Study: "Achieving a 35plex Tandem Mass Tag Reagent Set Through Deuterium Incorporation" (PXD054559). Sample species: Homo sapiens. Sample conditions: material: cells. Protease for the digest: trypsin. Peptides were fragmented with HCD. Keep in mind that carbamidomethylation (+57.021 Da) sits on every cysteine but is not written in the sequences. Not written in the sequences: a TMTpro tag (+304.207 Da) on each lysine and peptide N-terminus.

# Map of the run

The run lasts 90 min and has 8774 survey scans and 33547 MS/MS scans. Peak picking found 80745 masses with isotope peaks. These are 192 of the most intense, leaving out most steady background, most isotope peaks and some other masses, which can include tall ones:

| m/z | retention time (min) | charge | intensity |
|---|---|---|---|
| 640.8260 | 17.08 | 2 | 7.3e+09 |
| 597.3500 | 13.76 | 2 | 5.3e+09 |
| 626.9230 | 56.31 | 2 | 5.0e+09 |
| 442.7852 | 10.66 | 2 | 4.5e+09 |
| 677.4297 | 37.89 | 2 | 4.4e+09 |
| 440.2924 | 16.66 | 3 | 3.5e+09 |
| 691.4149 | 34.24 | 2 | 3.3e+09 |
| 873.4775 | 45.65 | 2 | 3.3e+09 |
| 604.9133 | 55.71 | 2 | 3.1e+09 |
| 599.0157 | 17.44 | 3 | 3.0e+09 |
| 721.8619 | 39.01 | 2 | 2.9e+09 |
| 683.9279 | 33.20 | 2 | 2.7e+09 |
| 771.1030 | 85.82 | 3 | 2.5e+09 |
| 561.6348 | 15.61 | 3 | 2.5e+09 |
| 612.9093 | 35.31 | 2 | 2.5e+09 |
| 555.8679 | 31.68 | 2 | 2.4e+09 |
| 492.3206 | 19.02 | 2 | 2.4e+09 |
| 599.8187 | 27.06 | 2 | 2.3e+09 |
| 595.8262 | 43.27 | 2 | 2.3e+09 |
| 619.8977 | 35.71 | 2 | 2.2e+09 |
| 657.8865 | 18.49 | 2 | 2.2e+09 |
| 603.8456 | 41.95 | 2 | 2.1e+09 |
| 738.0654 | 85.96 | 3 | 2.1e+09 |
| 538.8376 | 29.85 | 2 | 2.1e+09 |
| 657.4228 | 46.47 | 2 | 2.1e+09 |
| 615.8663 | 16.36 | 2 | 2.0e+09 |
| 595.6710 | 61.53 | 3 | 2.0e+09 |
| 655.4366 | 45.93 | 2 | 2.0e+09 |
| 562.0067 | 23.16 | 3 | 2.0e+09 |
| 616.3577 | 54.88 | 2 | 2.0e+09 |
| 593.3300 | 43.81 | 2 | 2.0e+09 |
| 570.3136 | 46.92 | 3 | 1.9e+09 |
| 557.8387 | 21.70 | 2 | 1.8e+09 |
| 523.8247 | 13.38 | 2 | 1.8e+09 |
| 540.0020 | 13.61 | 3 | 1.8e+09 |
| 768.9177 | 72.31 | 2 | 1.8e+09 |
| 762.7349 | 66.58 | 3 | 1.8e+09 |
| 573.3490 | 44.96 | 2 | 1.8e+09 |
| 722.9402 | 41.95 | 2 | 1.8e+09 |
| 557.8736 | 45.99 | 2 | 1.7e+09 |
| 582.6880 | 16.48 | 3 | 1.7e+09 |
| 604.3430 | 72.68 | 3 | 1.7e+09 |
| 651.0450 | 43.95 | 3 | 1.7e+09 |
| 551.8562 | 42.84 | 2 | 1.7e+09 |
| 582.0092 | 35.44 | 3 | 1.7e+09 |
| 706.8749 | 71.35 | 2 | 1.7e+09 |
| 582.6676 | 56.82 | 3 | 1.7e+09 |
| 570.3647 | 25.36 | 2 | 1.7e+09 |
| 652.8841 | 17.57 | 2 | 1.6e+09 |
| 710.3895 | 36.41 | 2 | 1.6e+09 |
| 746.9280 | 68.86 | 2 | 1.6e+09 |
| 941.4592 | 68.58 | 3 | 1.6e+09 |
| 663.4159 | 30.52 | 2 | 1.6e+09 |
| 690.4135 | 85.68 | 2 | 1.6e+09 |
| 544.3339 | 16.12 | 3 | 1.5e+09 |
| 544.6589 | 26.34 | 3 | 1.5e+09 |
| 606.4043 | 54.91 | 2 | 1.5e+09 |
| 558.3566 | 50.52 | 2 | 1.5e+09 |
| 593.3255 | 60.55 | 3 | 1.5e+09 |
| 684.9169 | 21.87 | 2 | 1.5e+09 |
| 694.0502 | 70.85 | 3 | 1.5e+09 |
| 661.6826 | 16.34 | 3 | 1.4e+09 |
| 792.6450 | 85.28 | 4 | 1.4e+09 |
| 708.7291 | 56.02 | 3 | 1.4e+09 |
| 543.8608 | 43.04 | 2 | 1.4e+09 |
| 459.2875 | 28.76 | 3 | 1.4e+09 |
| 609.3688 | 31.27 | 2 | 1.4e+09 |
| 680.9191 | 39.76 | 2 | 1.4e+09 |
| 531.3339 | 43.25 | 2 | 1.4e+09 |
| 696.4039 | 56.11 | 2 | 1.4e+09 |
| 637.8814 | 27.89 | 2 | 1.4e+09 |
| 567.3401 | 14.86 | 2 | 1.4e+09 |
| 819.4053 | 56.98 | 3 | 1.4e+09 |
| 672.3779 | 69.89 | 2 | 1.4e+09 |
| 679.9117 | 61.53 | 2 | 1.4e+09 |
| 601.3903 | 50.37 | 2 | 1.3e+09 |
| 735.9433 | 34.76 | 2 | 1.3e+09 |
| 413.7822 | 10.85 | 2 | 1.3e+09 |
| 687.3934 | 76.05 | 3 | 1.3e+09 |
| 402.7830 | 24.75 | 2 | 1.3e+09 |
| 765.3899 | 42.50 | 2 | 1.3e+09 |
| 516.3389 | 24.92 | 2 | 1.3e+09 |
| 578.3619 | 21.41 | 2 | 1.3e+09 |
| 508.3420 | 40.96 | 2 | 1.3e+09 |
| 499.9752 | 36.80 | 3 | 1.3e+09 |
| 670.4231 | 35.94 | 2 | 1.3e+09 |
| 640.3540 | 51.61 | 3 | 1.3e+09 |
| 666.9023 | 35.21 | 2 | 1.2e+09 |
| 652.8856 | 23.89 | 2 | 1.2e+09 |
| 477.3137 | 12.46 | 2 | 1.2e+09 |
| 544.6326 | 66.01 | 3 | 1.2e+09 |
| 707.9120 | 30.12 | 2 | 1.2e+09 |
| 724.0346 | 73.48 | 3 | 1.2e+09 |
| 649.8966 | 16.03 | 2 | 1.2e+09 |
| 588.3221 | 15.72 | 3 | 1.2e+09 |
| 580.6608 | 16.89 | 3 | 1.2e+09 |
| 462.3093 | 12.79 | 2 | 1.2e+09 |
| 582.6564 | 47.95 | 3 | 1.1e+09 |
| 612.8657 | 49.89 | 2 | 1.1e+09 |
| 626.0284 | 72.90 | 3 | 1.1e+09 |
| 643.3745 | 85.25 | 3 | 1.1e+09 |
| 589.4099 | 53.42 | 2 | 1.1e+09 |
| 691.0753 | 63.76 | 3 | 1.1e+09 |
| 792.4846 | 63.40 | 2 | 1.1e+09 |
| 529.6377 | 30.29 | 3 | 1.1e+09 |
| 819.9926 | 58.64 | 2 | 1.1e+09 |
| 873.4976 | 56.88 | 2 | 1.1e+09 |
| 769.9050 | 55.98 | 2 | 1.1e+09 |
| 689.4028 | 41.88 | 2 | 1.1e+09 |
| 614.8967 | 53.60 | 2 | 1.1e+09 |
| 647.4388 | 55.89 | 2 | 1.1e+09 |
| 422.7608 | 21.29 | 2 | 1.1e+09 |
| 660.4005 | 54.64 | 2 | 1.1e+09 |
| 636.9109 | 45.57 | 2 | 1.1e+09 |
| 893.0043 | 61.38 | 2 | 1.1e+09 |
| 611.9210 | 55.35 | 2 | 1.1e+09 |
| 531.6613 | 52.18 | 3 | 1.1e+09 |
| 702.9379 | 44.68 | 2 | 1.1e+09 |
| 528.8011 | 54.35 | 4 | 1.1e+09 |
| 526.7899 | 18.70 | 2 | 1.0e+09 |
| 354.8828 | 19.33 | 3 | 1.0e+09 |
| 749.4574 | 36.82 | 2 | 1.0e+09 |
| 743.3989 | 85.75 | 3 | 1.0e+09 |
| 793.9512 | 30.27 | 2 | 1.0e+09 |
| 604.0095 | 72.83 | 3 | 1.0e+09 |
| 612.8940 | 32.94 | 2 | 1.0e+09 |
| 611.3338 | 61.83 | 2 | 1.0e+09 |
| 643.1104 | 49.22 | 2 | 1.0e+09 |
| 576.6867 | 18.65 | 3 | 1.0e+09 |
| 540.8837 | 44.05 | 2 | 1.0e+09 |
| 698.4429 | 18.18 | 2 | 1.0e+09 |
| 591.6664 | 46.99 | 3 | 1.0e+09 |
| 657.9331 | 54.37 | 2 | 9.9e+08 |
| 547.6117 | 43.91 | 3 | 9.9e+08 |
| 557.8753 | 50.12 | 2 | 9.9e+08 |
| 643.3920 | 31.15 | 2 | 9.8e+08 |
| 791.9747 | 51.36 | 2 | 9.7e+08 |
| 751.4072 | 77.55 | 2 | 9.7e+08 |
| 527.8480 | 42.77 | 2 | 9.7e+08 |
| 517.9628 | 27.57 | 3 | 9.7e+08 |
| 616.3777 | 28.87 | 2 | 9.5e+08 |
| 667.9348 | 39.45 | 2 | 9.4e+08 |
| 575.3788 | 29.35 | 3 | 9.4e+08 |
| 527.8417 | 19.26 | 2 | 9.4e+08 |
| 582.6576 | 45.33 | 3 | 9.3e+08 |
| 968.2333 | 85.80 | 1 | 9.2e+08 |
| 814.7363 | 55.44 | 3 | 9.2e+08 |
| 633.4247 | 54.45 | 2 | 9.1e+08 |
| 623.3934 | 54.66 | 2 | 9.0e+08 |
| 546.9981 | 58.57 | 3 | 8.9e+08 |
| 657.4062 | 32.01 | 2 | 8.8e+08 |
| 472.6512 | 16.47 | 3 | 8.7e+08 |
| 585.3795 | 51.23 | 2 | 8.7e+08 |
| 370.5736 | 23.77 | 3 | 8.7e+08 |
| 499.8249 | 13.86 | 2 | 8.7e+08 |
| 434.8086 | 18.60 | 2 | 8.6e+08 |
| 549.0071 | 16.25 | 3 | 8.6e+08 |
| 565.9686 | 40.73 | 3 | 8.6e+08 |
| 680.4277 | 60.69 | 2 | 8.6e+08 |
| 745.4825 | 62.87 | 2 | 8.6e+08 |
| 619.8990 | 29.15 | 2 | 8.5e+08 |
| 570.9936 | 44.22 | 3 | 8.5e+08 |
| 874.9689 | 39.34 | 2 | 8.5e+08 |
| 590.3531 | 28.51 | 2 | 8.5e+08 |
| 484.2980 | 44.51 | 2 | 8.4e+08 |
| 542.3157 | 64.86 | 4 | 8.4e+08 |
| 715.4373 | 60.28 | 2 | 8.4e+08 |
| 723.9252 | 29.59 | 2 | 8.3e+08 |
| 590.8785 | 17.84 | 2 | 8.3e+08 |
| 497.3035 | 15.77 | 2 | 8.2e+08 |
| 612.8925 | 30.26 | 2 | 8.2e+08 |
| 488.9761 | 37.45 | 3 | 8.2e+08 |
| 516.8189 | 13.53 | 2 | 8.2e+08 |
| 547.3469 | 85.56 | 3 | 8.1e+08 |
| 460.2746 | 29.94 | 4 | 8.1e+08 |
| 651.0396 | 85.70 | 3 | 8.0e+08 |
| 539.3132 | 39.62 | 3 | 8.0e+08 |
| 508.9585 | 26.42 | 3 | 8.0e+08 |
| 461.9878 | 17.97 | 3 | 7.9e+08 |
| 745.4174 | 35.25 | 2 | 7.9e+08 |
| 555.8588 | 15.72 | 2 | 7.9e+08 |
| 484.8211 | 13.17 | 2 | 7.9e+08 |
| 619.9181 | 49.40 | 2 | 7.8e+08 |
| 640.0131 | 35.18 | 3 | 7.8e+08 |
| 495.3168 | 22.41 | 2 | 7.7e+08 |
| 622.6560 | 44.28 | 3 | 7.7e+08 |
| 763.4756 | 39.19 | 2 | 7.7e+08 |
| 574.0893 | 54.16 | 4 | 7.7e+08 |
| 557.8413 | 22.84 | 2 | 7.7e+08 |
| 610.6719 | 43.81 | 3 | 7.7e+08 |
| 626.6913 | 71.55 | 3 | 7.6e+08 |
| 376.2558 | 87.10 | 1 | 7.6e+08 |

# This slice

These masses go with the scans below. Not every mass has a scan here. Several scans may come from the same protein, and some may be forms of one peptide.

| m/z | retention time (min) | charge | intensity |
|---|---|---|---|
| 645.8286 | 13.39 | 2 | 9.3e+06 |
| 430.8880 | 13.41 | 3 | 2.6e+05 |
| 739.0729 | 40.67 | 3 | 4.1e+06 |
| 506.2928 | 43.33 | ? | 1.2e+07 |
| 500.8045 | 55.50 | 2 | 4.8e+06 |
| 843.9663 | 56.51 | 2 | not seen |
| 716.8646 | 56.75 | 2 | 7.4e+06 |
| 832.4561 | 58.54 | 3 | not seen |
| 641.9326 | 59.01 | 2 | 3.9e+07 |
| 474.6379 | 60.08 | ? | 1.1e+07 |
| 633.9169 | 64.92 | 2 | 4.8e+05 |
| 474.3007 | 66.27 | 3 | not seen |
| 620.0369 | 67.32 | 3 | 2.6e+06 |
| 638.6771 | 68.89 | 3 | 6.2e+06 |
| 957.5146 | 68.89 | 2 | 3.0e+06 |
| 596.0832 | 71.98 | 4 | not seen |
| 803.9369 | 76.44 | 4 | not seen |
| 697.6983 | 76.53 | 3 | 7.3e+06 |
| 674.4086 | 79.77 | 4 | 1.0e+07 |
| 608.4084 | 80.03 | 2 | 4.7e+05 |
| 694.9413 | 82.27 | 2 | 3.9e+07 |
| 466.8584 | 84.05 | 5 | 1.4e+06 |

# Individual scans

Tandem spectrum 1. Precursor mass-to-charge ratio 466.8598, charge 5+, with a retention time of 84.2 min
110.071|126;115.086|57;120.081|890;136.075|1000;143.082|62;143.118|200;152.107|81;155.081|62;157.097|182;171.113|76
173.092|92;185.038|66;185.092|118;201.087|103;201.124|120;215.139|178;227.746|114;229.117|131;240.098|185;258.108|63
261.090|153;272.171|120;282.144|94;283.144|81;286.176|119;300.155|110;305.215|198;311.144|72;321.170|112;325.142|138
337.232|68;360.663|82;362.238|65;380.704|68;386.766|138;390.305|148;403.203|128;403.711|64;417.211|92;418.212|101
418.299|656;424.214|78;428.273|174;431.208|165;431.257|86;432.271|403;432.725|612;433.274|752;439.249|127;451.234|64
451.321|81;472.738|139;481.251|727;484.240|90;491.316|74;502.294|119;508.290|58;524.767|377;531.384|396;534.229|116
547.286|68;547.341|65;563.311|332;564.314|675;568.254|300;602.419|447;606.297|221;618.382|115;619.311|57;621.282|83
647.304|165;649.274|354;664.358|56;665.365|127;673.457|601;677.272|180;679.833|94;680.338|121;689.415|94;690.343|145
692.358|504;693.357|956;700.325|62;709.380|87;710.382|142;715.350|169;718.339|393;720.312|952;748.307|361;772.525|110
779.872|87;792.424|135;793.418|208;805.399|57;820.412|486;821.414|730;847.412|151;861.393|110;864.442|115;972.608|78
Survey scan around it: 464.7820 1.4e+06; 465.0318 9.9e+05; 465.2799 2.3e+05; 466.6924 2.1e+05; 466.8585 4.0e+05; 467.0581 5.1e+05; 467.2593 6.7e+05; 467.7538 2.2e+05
First choice: LLAAVEAFYSPPSHDRPR (99%)
From: Calcium homeostasis endoplasmic reticulum protein (CHERP, Q8IWX8)
Ions assigned:
imm. H	110.071
imm. F	120.081
imm. Y	136.075
y2	272.171
SPP internal	282.144
AVE internal	300.155
whole tag	305.215
y8³⁺	321.170
a1	390.305
b1	418.299
y7-NH3²⁺	424.214
y3	428.273
y7²⁺	432.725
y8-NH3²⁺	472.738
y8²⁺	481.251
y9²⁺	524.767
b2	531.384
PPSHD internal	534.229
b3	602.419
y10²⁺	606.297
b4	673.457
y11²⁺	679.833
y11²⁺ 13C	680.338
y12²⁺	715.350
b5	772.525
y13²⁺	779.872
y7-NH3	847.412
y7	864.442
b7	972.608

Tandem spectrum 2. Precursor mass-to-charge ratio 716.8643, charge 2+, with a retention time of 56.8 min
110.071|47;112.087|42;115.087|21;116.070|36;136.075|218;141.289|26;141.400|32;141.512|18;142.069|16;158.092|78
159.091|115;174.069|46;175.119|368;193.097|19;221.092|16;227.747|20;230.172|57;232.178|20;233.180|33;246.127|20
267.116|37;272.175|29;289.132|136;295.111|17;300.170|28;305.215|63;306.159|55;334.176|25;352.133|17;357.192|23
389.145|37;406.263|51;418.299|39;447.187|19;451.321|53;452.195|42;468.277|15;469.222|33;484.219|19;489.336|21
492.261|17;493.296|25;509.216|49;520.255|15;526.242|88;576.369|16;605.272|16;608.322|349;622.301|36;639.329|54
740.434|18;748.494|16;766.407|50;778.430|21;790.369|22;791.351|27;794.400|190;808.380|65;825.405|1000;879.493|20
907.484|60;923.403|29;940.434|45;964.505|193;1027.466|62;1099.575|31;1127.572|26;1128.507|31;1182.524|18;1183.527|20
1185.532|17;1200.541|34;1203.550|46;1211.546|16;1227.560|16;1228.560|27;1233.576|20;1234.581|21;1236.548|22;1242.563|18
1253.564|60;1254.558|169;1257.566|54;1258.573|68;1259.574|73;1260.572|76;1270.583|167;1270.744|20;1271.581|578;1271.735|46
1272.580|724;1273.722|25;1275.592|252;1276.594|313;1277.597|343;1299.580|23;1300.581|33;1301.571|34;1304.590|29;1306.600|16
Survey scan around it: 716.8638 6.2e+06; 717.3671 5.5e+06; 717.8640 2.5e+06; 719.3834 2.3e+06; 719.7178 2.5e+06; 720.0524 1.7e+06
First choice: TSDWLGYMR (99%)
From: Phosphofurin acidic cluster sorting protein 1 (PACS1, Q6VY07)
Ions assigned:
imm. R-NH3	112.087
imm. Y	136.075
y1-NH3	158.092
imm. W	159.091
y1	175.119
GY-CO internal	193.097
GY internal	221.092
YM-CO internal	267.116
WL-CO internal	272.175
y2-NH3	289.132
YM internal	295.111
WL internal	300.170
whole tag	305.215
y2	306.159
LGY internal	334.176
GYM internal	352.133
WLG internal	357.192
SDW internal	389.145
b1	406.263
y3-NH3	452.195
y3	469.222
b2	493.296
y4-NH3	509.216
WLGY internal	520.255
y4	526.242
b3	608.322
y5-NH3	622.301
y5	639.329
a4	766.407
b4	794.400
y6-NH3	808.380
y6	825.405
a5	879.493
b5	907.484
y7-NH3	923.403
y7	940.434
b6	964.505
y8	1027.466
a7	1099.575
b7	1127.572

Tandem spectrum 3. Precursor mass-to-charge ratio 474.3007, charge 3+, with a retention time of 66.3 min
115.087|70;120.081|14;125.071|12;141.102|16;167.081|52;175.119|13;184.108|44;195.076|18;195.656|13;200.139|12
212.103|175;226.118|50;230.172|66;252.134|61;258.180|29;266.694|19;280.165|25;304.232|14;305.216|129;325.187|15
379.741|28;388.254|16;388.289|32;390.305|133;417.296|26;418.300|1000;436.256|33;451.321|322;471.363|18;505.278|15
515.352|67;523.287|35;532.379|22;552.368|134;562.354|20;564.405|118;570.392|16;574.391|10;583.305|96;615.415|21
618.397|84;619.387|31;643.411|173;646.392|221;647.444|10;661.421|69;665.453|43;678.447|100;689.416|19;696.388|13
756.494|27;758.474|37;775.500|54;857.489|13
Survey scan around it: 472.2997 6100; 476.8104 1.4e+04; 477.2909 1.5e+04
First choice: LPMPNLK (99%)
From: Methanethiol oxidase (SELENBP1, Q13228)
Ions assigned:
PN-CO internal	184.108
PN internal	212.103
whole tag	305.216
PNL internal	325.187
y4-NH3²⁺	379.741
y4²⁺	388.254
a1	390.305
b1	418.300
y1	451.321
b2	515.352
y2	564.405
a3	618.397
b3	646.392
y3-NH3	661.421
y3	678.447
y4-NH3	758.474
y4	775.500
b5	857.489

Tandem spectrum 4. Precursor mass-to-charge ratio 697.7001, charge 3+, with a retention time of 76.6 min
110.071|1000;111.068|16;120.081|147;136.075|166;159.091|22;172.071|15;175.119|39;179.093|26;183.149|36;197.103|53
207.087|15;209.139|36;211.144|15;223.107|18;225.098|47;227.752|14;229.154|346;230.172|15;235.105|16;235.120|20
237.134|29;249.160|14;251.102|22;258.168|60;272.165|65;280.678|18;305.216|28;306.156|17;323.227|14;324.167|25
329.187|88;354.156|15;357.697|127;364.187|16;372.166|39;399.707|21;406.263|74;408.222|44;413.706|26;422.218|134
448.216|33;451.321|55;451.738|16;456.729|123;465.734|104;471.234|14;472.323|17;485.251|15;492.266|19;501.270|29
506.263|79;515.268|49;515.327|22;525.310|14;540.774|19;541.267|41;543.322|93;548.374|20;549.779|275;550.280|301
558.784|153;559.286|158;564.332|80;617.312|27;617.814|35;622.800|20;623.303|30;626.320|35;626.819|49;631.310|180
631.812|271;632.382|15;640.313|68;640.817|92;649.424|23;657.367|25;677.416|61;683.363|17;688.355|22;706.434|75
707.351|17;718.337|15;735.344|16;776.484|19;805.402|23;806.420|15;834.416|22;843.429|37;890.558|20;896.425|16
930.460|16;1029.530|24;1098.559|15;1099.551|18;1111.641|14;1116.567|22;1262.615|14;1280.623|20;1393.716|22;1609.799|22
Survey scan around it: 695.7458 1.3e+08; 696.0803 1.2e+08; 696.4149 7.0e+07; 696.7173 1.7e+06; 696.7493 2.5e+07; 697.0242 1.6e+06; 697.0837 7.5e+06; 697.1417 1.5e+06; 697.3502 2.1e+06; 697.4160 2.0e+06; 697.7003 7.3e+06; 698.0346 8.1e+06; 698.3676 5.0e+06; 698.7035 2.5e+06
First choice: THNGESVSYLFSHVPL (99%)
From: Ribose-phosphate pyrophosphokinase 1 (PRPS1, P60891) (or a close relative)
Ions assigned:
imm. H	110.071
imm. F	120.081
imm. Y	136.075
NG internal	172.071
SH-CO internal	197.103
SH-H2O internal	207.087
HV-CO internal	209.139
y2-H2O	211.144
SY-CO internal	223.107
SH internal	225.098
y2	229.154
HV internal	237.134
SY internal	251.102
b2²⁺	272.165
whole tag	305.216
SHV-H2O internal	306.156
SHV internal	324.167
b3²⁺	329.187
FSH-H2O internal	354.156
b4²⁺	357.697
SYL internal	364.187
FSH internal	372.166
b1	406.263
b5-NH3²⁺	413.706
b5²⁺	422.218
b6-H2O²⁺	456.729
b6²⁺	465.734
FSHV internal	471.234
LFSH internal	485.251
b7-H2O²⁺	506.263
b7²⁺	515.268
a2	515.327
b2-H2O	525.310
b2	543.322
b8-H2O²⁺	549.779
b8-H2O²⁺ 13C	550.280
b8²⁺	558.784
b8²⁺ 13C	559.286
b9-H2O²⁺	631.310
b9-H2O²⁺ 13C	631.812
b9²⁺	640.313
b9²⁺ 13C	640.817
b3	657.367
b12-NH3²⁺	805.402
y15-H2O²⁺	834.416
b5	843.429
b6	930.460
b7	1029.530
b8-H2O	1098.559
b8	1116.567

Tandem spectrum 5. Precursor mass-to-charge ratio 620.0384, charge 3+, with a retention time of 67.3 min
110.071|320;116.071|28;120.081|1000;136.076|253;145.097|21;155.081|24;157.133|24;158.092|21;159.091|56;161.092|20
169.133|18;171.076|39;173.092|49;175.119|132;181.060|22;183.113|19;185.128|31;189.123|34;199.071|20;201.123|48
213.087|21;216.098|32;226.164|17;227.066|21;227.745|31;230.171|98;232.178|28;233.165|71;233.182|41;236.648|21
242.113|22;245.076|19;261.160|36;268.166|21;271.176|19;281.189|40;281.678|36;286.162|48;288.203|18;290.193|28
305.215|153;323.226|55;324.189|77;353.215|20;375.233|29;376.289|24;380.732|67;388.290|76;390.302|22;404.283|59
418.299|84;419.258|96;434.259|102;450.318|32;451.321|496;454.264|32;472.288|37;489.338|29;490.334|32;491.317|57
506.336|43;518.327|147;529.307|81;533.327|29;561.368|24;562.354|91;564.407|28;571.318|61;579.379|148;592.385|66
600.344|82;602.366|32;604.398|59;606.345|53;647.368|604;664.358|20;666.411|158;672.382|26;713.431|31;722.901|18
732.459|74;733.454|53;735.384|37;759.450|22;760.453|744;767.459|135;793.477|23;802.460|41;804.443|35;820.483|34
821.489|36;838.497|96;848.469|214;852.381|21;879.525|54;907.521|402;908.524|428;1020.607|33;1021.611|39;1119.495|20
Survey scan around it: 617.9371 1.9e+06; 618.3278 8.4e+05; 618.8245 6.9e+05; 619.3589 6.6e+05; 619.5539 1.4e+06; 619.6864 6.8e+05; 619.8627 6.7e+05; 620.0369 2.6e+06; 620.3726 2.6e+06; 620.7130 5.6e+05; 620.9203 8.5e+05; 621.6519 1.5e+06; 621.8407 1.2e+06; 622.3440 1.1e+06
First choice: NVELFIATSQK (99%)
From: Condensin-2 complex subunit H2 (NCAPH2, Q6IBW4)
Ions assigned:
imm. F	120.081
AT-CO internal	145.097
AT-H2O internal	155.081
IA-CO internal	157.133
AT internal	173.092
IA internal	185.128
SQ internal	216.098
y1²⁺	226.164
LF-CO internal	233.165
LF internal	261.160
y2-NH3²⁺	281.678
y2²⁺	290.193
whole tag	305.215
b1	419.258
y1	451.321
a2	490.334
b2	518.327
y2-H2O	561.368
y2-NH3	562.354
y2	579.379
b3	647.368
y3	666.411
a4	732.459
b4	760.453
y4	767.459
y5-H2O	820.483
y5-H2O 13C	821.489
y5	838.497
a5	879.525
b5	907.521
b5 13C	908.524
b6	1020.607
b6 13C	1021.611

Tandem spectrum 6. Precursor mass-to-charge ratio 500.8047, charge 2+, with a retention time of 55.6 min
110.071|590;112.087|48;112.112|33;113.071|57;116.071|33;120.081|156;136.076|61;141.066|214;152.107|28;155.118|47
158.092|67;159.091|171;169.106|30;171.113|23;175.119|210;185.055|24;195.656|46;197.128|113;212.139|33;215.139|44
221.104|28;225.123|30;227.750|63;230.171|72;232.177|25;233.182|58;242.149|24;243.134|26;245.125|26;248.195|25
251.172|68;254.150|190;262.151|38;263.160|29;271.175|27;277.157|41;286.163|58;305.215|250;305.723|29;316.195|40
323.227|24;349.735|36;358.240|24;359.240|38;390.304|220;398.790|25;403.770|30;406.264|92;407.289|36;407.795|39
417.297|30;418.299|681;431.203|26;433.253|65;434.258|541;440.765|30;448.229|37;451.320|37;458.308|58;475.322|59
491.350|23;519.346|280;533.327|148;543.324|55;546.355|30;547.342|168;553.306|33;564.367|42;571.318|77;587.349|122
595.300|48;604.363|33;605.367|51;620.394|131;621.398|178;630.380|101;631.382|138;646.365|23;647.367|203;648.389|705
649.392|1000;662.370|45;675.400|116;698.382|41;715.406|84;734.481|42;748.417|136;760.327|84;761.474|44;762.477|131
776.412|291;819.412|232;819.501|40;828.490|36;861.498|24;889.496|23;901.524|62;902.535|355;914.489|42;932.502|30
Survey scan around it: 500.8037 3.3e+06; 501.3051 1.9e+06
First choice: unassigned

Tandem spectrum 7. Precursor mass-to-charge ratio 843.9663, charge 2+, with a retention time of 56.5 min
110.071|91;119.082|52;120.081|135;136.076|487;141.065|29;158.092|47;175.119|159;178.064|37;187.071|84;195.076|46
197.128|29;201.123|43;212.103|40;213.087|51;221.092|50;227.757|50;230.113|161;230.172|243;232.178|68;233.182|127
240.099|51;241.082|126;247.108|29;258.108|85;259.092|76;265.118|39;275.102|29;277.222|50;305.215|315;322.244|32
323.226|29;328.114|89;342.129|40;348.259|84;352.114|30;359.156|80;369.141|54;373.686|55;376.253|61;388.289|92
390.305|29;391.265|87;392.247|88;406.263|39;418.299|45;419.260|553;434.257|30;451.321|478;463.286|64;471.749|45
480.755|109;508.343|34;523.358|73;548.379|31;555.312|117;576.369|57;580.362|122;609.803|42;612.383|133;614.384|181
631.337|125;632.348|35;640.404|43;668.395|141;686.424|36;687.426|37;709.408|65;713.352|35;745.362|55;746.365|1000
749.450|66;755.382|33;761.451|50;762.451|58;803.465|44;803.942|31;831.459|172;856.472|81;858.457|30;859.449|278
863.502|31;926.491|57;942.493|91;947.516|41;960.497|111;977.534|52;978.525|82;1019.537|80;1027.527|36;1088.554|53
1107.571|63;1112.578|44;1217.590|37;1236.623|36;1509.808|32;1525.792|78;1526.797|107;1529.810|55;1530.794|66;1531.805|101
First choice: SYLYFEEK (99%)
From: Set1/Ash2 histone methyltransferase complex subunit ASH2 (ASH2L, Q9UBL3)
Ions assigned:
imm. F	120.081
imm. Y	136.076
whole tag	305.215
b1	392.247
y1	451.321
b2	555.312
y2	580.362
a3	640.404
b3	668.395
y3	709.408
a4	803.465
b4	831.459
y4	856.472
b5	978.525
y5	1019.537
b6	1107.571
b7	1236.623

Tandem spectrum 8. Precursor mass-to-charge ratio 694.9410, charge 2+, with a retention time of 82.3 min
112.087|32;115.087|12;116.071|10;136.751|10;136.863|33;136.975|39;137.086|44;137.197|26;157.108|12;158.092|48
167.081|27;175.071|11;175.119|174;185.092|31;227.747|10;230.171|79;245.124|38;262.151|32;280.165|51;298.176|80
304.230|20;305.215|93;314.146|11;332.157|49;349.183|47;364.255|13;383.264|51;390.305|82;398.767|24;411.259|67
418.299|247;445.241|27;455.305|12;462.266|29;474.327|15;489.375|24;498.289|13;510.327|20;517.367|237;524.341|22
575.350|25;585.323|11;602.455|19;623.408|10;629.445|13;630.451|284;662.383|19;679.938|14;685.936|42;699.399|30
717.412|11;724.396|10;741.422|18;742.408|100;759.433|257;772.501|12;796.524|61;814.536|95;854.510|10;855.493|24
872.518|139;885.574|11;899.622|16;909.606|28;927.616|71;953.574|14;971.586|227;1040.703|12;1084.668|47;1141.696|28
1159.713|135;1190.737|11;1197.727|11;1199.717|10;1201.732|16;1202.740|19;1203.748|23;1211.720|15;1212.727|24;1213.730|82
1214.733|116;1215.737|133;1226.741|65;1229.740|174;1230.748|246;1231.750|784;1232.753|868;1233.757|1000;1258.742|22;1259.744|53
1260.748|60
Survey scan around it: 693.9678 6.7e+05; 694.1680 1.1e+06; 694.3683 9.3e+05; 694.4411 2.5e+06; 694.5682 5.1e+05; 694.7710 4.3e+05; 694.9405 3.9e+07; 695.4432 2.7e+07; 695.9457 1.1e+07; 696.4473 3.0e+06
First choice: LVLPSLISSR (99%)
From: Methanethiol oxidase (SELENBP1, Q13228)
Ions assigned:
imm. R-NH3	112.087
y1-H2O	157.108
y1-NH3	158.092
y1	175.119
y2-NH3	245.124
y2	262.151
LPS-H2O internal	280.165
LPS internal	298.176
whole tag	305.215
y3-NH3	332.157
y3	349.183
a1	390.305
LPSL internal	411.259
b1	418.299
y4-NH3	445.241
y4	462.266
a2	489.375
PSLIS internal	498.289
b2	517.367
y5	575.350
PSLISS internal	585.323
a3	602.455
b3	630.451
y6	662.383
parent-H2O²⁺	685.936
y7-H2O	741.422
y7-NH3	742.408
y7	759.433
b5-H2O	796.524
b5	814.536
y8-H2O	854.510
y8-NH3	855.493
y8	872.518
a6	899.622
b6-H2O	909.606
b6	927.616
y9-H2O	953.574
y9	971.586
b7	1040.703

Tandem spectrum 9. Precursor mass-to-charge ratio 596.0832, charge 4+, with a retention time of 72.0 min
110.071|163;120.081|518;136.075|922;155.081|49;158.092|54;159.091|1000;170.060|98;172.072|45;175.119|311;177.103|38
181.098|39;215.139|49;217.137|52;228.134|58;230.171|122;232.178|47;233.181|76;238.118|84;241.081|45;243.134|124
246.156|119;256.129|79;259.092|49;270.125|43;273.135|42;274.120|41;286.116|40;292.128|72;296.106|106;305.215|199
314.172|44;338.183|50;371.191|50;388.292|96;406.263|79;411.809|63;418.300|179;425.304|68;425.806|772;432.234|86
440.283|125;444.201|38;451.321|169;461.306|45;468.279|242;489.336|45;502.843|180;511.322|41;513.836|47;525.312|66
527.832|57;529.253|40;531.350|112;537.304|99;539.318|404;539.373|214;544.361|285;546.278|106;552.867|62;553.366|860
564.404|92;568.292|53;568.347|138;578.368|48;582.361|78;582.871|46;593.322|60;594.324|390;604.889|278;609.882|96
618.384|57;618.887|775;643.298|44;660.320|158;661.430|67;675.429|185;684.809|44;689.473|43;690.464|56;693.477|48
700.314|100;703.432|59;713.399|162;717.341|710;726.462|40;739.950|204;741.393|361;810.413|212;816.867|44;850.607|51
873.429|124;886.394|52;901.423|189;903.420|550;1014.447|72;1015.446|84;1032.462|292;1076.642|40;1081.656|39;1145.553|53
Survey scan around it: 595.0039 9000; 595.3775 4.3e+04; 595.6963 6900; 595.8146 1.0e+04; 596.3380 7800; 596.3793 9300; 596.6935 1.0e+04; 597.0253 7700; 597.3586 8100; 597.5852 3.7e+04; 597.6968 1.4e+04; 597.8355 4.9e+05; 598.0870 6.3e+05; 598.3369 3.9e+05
First choice: LKPGTMIEWGNNWAR (99%)
From: Protein NipSnap homolog 1 (NIPSNAP1, Q9BPW8)
Ions assigned:
PG internal	155.081
y1-NH3	158.092
imm. W	159.091
GN internal	172.072
y1	175.119
IE-CO internal	215.139
PGT-H2O internal	238.118
IE internal	243.134
y2	246.156
PGT internal	256.129
GNN internal	286.116
whole tag	305.215
b1	418.300
b2²⁺	425.806
y3	432.234
b4²⁺	502.843
y4-NH3	529.253
b5-H2O²⁺	544.361
y4	546.278
b5²⁺	553.366
b6-H2O²⁺	609.882
b6²⁺	618.887
y5-NH3	643.298
y5	660.320
b7²⁺	675.429
y6-NH3	700.314
y6	717.341
b8²⁺	739.950
b2	850.607
y7-NH3	886.394
y7	903.420
y8-H2O	1014.447
y8-NH3	1015.446
y8	1032.462
y9	1145.553

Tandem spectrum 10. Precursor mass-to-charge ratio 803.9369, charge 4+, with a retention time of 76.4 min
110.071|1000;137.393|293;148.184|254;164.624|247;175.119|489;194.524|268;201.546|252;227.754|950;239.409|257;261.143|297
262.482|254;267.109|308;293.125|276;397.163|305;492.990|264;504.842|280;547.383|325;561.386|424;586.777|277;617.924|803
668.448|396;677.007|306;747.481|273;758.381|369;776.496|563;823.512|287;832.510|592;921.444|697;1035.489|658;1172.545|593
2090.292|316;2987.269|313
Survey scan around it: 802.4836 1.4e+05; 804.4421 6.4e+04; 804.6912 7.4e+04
First choice: KITGIITTGSTMVEHNYYVSAYR (90%)
From: Discoidin, CUB and LCCL domain-containing protein 2 (DCBLD2, Q96PD2)
Ions assigned:
imm. H	110.071
y1	175.119
EH internal	267.109
b4²⁺	504.842
b5²⁺	561.386
y9²⁺	586.777
b6²⁺	617.924
b7²⁺	668.448
b9²⁺	747.481
y6	758.381
b11-H2O²⁺	832.510
y7	921.444
y8	1035.489
y9	1172.545

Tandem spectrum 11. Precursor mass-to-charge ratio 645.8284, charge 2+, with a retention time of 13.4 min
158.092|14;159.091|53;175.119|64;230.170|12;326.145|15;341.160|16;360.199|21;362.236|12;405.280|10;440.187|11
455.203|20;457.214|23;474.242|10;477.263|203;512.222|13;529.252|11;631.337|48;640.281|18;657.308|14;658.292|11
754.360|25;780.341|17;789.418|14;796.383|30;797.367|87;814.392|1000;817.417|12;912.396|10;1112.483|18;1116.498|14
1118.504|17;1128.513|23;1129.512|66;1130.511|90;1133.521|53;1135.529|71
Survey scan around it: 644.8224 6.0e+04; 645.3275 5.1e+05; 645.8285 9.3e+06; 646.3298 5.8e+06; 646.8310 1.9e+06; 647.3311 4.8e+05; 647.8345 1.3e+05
First choice: GDPGWNGQR (99%)
From: Calcium homeostasis endoplasmic reticulum protein (CHERP, Q8IWX8)
Ions assigned:
y1-NH3	158.092
imm. W	159.091
y1	175.119
PGW internal	341.160
y3	360.199
b1	362.236
PGWN internal	455.203
y4-NH3	457.214
y4	474.242
b2	477.263
PGWNG internal	512.222
b4	631.337
PGWNGQ internal	640.281
a5	789.418
y7-NH3	797.367
y7	814.392
b5	817.417
y8-NH3	912.396

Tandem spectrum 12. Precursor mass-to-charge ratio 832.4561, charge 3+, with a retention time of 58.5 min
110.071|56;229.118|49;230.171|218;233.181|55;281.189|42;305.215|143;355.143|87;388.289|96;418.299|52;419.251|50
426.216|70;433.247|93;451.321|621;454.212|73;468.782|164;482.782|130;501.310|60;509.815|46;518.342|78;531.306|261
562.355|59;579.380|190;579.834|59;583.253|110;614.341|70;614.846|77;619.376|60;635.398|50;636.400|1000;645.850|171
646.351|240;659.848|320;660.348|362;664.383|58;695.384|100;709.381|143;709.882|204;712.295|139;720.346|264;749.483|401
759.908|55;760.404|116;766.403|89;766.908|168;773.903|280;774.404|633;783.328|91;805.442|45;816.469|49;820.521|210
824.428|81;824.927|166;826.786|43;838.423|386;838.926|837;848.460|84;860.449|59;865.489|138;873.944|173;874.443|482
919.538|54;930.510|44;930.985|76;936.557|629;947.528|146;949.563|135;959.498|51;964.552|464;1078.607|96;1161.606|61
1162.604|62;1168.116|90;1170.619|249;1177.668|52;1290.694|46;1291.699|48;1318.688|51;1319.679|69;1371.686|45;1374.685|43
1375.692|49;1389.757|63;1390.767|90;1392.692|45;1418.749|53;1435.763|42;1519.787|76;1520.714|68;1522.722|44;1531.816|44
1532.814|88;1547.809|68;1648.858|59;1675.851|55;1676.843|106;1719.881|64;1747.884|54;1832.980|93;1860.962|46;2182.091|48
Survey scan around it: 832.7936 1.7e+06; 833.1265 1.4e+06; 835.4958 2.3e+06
First choice: GRPYSVPPCVEEALGQK (99%)
From: Condensin-2 complex subunit H2 (NCAPH2, Q6IBW4)
Ions assigned:
VE internal	229.118
whole tag	305.215
PPC internal	355.143
b5²⁺	433.247
y1	451.321
VPPC internal	454.212
b6²⁺	482.782
b2-NH3	501.310
b2	518.342
b7²⁺	531.306
y2-NH3	562.355
y2	579.380
b8²⁺	579.834
PPCVE internal	583.253
y3-NH3	619.376
y3	636.400
b9²⁺	659.848
y9-H2O²⁺	660.348
b10²⁺	709.381
b10²⁺ 13C	709.882
PPCVEE internal	712.295
y4	749.483
y11²⁺	766.403
b11²⁺	773.903
y5	820.521
parent-NH3³⁺	826.786
b12²⁺	838.423
b5-NH3	848.460
b5	865.489
b13²⁺	873.944
a6	936.557
b6-NH3	947.528
y6	949.563
b6	964.552
y7	1078.607
y8	1177.668
a9	1290.694
a9 13C	1291.699
b9	1318.688
y11	1531.816
b12	1675.851
b12 13C	1676.843

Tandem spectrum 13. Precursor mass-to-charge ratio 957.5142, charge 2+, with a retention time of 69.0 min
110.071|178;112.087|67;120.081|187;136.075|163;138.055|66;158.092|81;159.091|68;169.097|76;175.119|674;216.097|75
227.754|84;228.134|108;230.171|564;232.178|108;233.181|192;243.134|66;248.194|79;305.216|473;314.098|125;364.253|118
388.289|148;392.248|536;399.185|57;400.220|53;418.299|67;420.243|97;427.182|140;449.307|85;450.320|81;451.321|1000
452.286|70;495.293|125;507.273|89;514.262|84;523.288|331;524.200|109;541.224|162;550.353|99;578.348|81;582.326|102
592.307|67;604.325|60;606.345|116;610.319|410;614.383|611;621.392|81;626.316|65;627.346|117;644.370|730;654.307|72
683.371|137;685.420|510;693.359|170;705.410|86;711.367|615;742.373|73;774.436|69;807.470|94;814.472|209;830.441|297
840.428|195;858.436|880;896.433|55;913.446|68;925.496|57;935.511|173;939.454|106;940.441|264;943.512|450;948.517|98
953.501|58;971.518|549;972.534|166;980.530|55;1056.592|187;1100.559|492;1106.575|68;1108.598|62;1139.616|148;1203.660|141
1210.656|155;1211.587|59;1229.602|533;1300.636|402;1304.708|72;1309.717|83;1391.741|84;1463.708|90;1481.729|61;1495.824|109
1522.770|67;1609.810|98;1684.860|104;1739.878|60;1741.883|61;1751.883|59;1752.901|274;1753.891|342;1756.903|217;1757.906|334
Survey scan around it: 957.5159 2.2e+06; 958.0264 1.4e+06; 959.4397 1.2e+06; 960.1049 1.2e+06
First choice: SMSTFIEEAYK (99%)
From: Centromere protein Q (CENPQ, Q7L2Z9)
Ions assigned:
imm. F	120.081
imm. Y	136.075
IE internal	243.134
whole tag	305.216
a1	364.253
b1	392.248
y1	451.321
a2	495.293
b2	523.288
a3	582.326
b3-H2O	592.307
b3	610.319
y2	614.383
a4	683.371
y3	685.420
b4-H2O	693.359
b4	711.367
a5	830.441
b5-H2O	840.428
b5	858.436
y5-H2O	925.496
y5	943.512
parent-H2O²⁺	948.517
b6-H2O	953.501
b6	971.518
y6	1056.592
b7	1100.559
y7	1203.660
b8-H2O	1211.587
b8	1229.602
b9	1300.636
y8	1304.708
y9	1391.741
b10	1463.708
y10	1522.770

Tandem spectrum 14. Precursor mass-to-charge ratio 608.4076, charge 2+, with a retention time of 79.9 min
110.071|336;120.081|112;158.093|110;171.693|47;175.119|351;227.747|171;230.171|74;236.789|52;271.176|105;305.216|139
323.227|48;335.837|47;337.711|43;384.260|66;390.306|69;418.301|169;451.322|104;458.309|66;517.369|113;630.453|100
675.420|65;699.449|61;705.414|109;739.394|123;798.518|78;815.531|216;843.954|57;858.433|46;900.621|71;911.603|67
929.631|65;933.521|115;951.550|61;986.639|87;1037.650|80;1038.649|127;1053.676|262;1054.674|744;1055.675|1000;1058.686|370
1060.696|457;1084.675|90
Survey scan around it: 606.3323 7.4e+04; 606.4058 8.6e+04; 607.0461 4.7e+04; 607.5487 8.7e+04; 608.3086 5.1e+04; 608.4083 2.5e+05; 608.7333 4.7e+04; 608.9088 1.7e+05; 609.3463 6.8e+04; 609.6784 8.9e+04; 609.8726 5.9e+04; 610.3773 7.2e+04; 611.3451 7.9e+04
First choice: LVLQGLLR (99%)
From: V-type proton ATPase subunit E 2 (ATP6V1E2, Q96A05)
Ions assigned:
y1-NH3	158.093
y1	175.119
y2-NH3	271.176
whole tag	305.216
y3-NH3	384.260
a1	390.306
b1	418.301
y4	458.309
b2	517.369
b3	630.453
y6	699.449
y7	798.518
b5	815.531
b6-NH3	911.603

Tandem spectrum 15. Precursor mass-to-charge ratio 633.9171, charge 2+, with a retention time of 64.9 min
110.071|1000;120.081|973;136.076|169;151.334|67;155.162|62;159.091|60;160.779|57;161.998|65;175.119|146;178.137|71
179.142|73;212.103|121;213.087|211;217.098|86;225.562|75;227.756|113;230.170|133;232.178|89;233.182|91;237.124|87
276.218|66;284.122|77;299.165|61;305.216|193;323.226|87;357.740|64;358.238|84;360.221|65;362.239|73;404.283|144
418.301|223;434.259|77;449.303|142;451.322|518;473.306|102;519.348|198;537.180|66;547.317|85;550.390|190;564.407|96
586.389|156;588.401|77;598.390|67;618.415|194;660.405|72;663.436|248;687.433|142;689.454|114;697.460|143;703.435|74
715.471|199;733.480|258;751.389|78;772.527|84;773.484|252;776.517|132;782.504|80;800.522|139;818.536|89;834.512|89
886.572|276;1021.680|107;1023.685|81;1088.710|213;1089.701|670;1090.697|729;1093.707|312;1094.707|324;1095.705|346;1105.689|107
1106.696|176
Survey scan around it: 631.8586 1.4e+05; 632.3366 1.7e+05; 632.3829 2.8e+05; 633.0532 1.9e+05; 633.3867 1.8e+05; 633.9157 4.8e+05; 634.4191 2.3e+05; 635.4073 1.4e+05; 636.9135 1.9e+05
First choice: none found

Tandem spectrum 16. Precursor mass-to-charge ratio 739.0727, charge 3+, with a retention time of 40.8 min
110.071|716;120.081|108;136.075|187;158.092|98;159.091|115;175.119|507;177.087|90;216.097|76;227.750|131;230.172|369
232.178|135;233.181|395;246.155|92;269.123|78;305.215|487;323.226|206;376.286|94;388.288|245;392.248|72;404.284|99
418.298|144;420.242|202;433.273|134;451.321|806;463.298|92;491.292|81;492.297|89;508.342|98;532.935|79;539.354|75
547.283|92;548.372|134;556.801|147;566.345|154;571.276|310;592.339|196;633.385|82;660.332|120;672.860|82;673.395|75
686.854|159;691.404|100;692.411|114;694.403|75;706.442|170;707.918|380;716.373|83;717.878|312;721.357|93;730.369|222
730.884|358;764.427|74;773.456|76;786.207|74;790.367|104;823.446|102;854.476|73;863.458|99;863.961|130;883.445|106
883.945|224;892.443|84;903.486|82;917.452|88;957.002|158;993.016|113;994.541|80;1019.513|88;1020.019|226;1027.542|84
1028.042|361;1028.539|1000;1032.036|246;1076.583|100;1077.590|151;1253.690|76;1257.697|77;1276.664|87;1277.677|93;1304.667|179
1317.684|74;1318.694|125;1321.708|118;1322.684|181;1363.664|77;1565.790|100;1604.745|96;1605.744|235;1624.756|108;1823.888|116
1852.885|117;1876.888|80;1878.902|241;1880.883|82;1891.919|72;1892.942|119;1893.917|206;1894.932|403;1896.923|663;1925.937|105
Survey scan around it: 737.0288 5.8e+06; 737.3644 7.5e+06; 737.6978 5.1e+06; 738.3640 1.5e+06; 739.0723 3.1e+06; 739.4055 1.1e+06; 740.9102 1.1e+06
First choice: WTVYREPGVEQDK (90%)
From: Discoidin, CUB and LCCL domain-containing protein 2 (DCBLD2, Q96PD2)
Ions assigned:
imm. Y	136.075
imm. W	159.091
whole tag	305.215
y1	451.321
a1	463.298
b1	491.292
y2	566.345
b2	592.339
y9-NH3²⁺	672.860
b3-H2O	673.395
b3	691.404
y3	694.403
y4	823.446
b4	854.476
y7	1076.583
b8-NH3	1276.664
b8-NH3 13C	1277.677

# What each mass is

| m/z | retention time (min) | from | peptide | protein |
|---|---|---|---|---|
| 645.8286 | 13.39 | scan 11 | GDPGWNGQR | CHERP |
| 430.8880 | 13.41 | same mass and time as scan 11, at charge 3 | GDPGWNGQR | CHERP |
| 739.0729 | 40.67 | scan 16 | WTVYREPGVEQDK | DCBLD2 |
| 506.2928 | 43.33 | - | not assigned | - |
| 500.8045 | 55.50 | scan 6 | not assigned | - |
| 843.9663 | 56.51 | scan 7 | SYLYFEEK | ASH2L |
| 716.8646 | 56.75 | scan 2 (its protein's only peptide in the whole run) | TSDWLGYMR | PACS1 (rests on one peptide) |
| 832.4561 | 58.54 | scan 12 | GRPYSVPPCVEEALGQK | NCAPH2 |
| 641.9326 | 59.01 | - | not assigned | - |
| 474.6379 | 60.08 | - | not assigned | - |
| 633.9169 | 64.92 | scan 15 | not assigned | - |
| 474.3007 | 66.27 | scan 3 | LPMPNLK | SELENBP1 |
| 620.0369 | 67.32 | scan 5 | NVELFIATSQK | NCAPH2 |
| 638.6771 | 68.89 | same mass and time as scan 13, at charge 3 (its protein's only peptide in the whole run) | SMSTFIEEAYK | CENPQ (rests on one peptide) |
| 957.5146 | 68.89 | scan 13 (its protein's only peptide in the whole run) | SMSTFIEEAYK | CENPQ (rests on one peptide) |
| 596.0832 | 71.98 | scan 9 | LKPGTMIEWGNNWAR | NIPSNAP1 |
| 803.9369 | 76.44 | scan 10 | KITGIITTGSTMVEHNYYVSAYR | DCBLD2 |
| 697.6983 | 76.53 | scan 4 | THNGESVSYLFSHVPL | PRPS1 (or a close relative) |
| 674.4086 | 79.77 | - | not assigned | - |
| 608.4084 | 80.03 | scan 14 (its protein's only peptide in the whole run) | LVLQGLLR | ATP6V1E2 (rests on one peptide) |
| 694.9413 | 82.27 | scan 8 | LVLPSLISSR | SELENBP1 |
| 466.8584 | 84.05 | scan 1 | LLAAVEAFYSPPSHDRPR | CHERP |

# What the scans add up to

- Scans 1 and 11: 2 peptides of Calcium homeostasis endoplasmic reticulum protein (CHERP, Q8IWX8). These scans cover residues 468-476 and 686-703 of its 916 residues.
- Scans 3 and 8: 2 peptides of Methanethiol oxidase (SELENBP1, Q13228). These scans cover residues 63-69 and 94-103 of its 472 residues.
- Scans 5 and 12: 2 peptides of Condensin-2 complex subunit H2 (NCAPH2, Q6IBW4). These scans cover residues 334-350 and 474-484 of its 605 residues.
- Scans 10 and 16: 2 peptides of Discoidin, CUB and LCCL domain-containing protein 2 (DCBLD2, Q96PD2). These scans cover residues 360-382 and 392-404 of its 775 residues.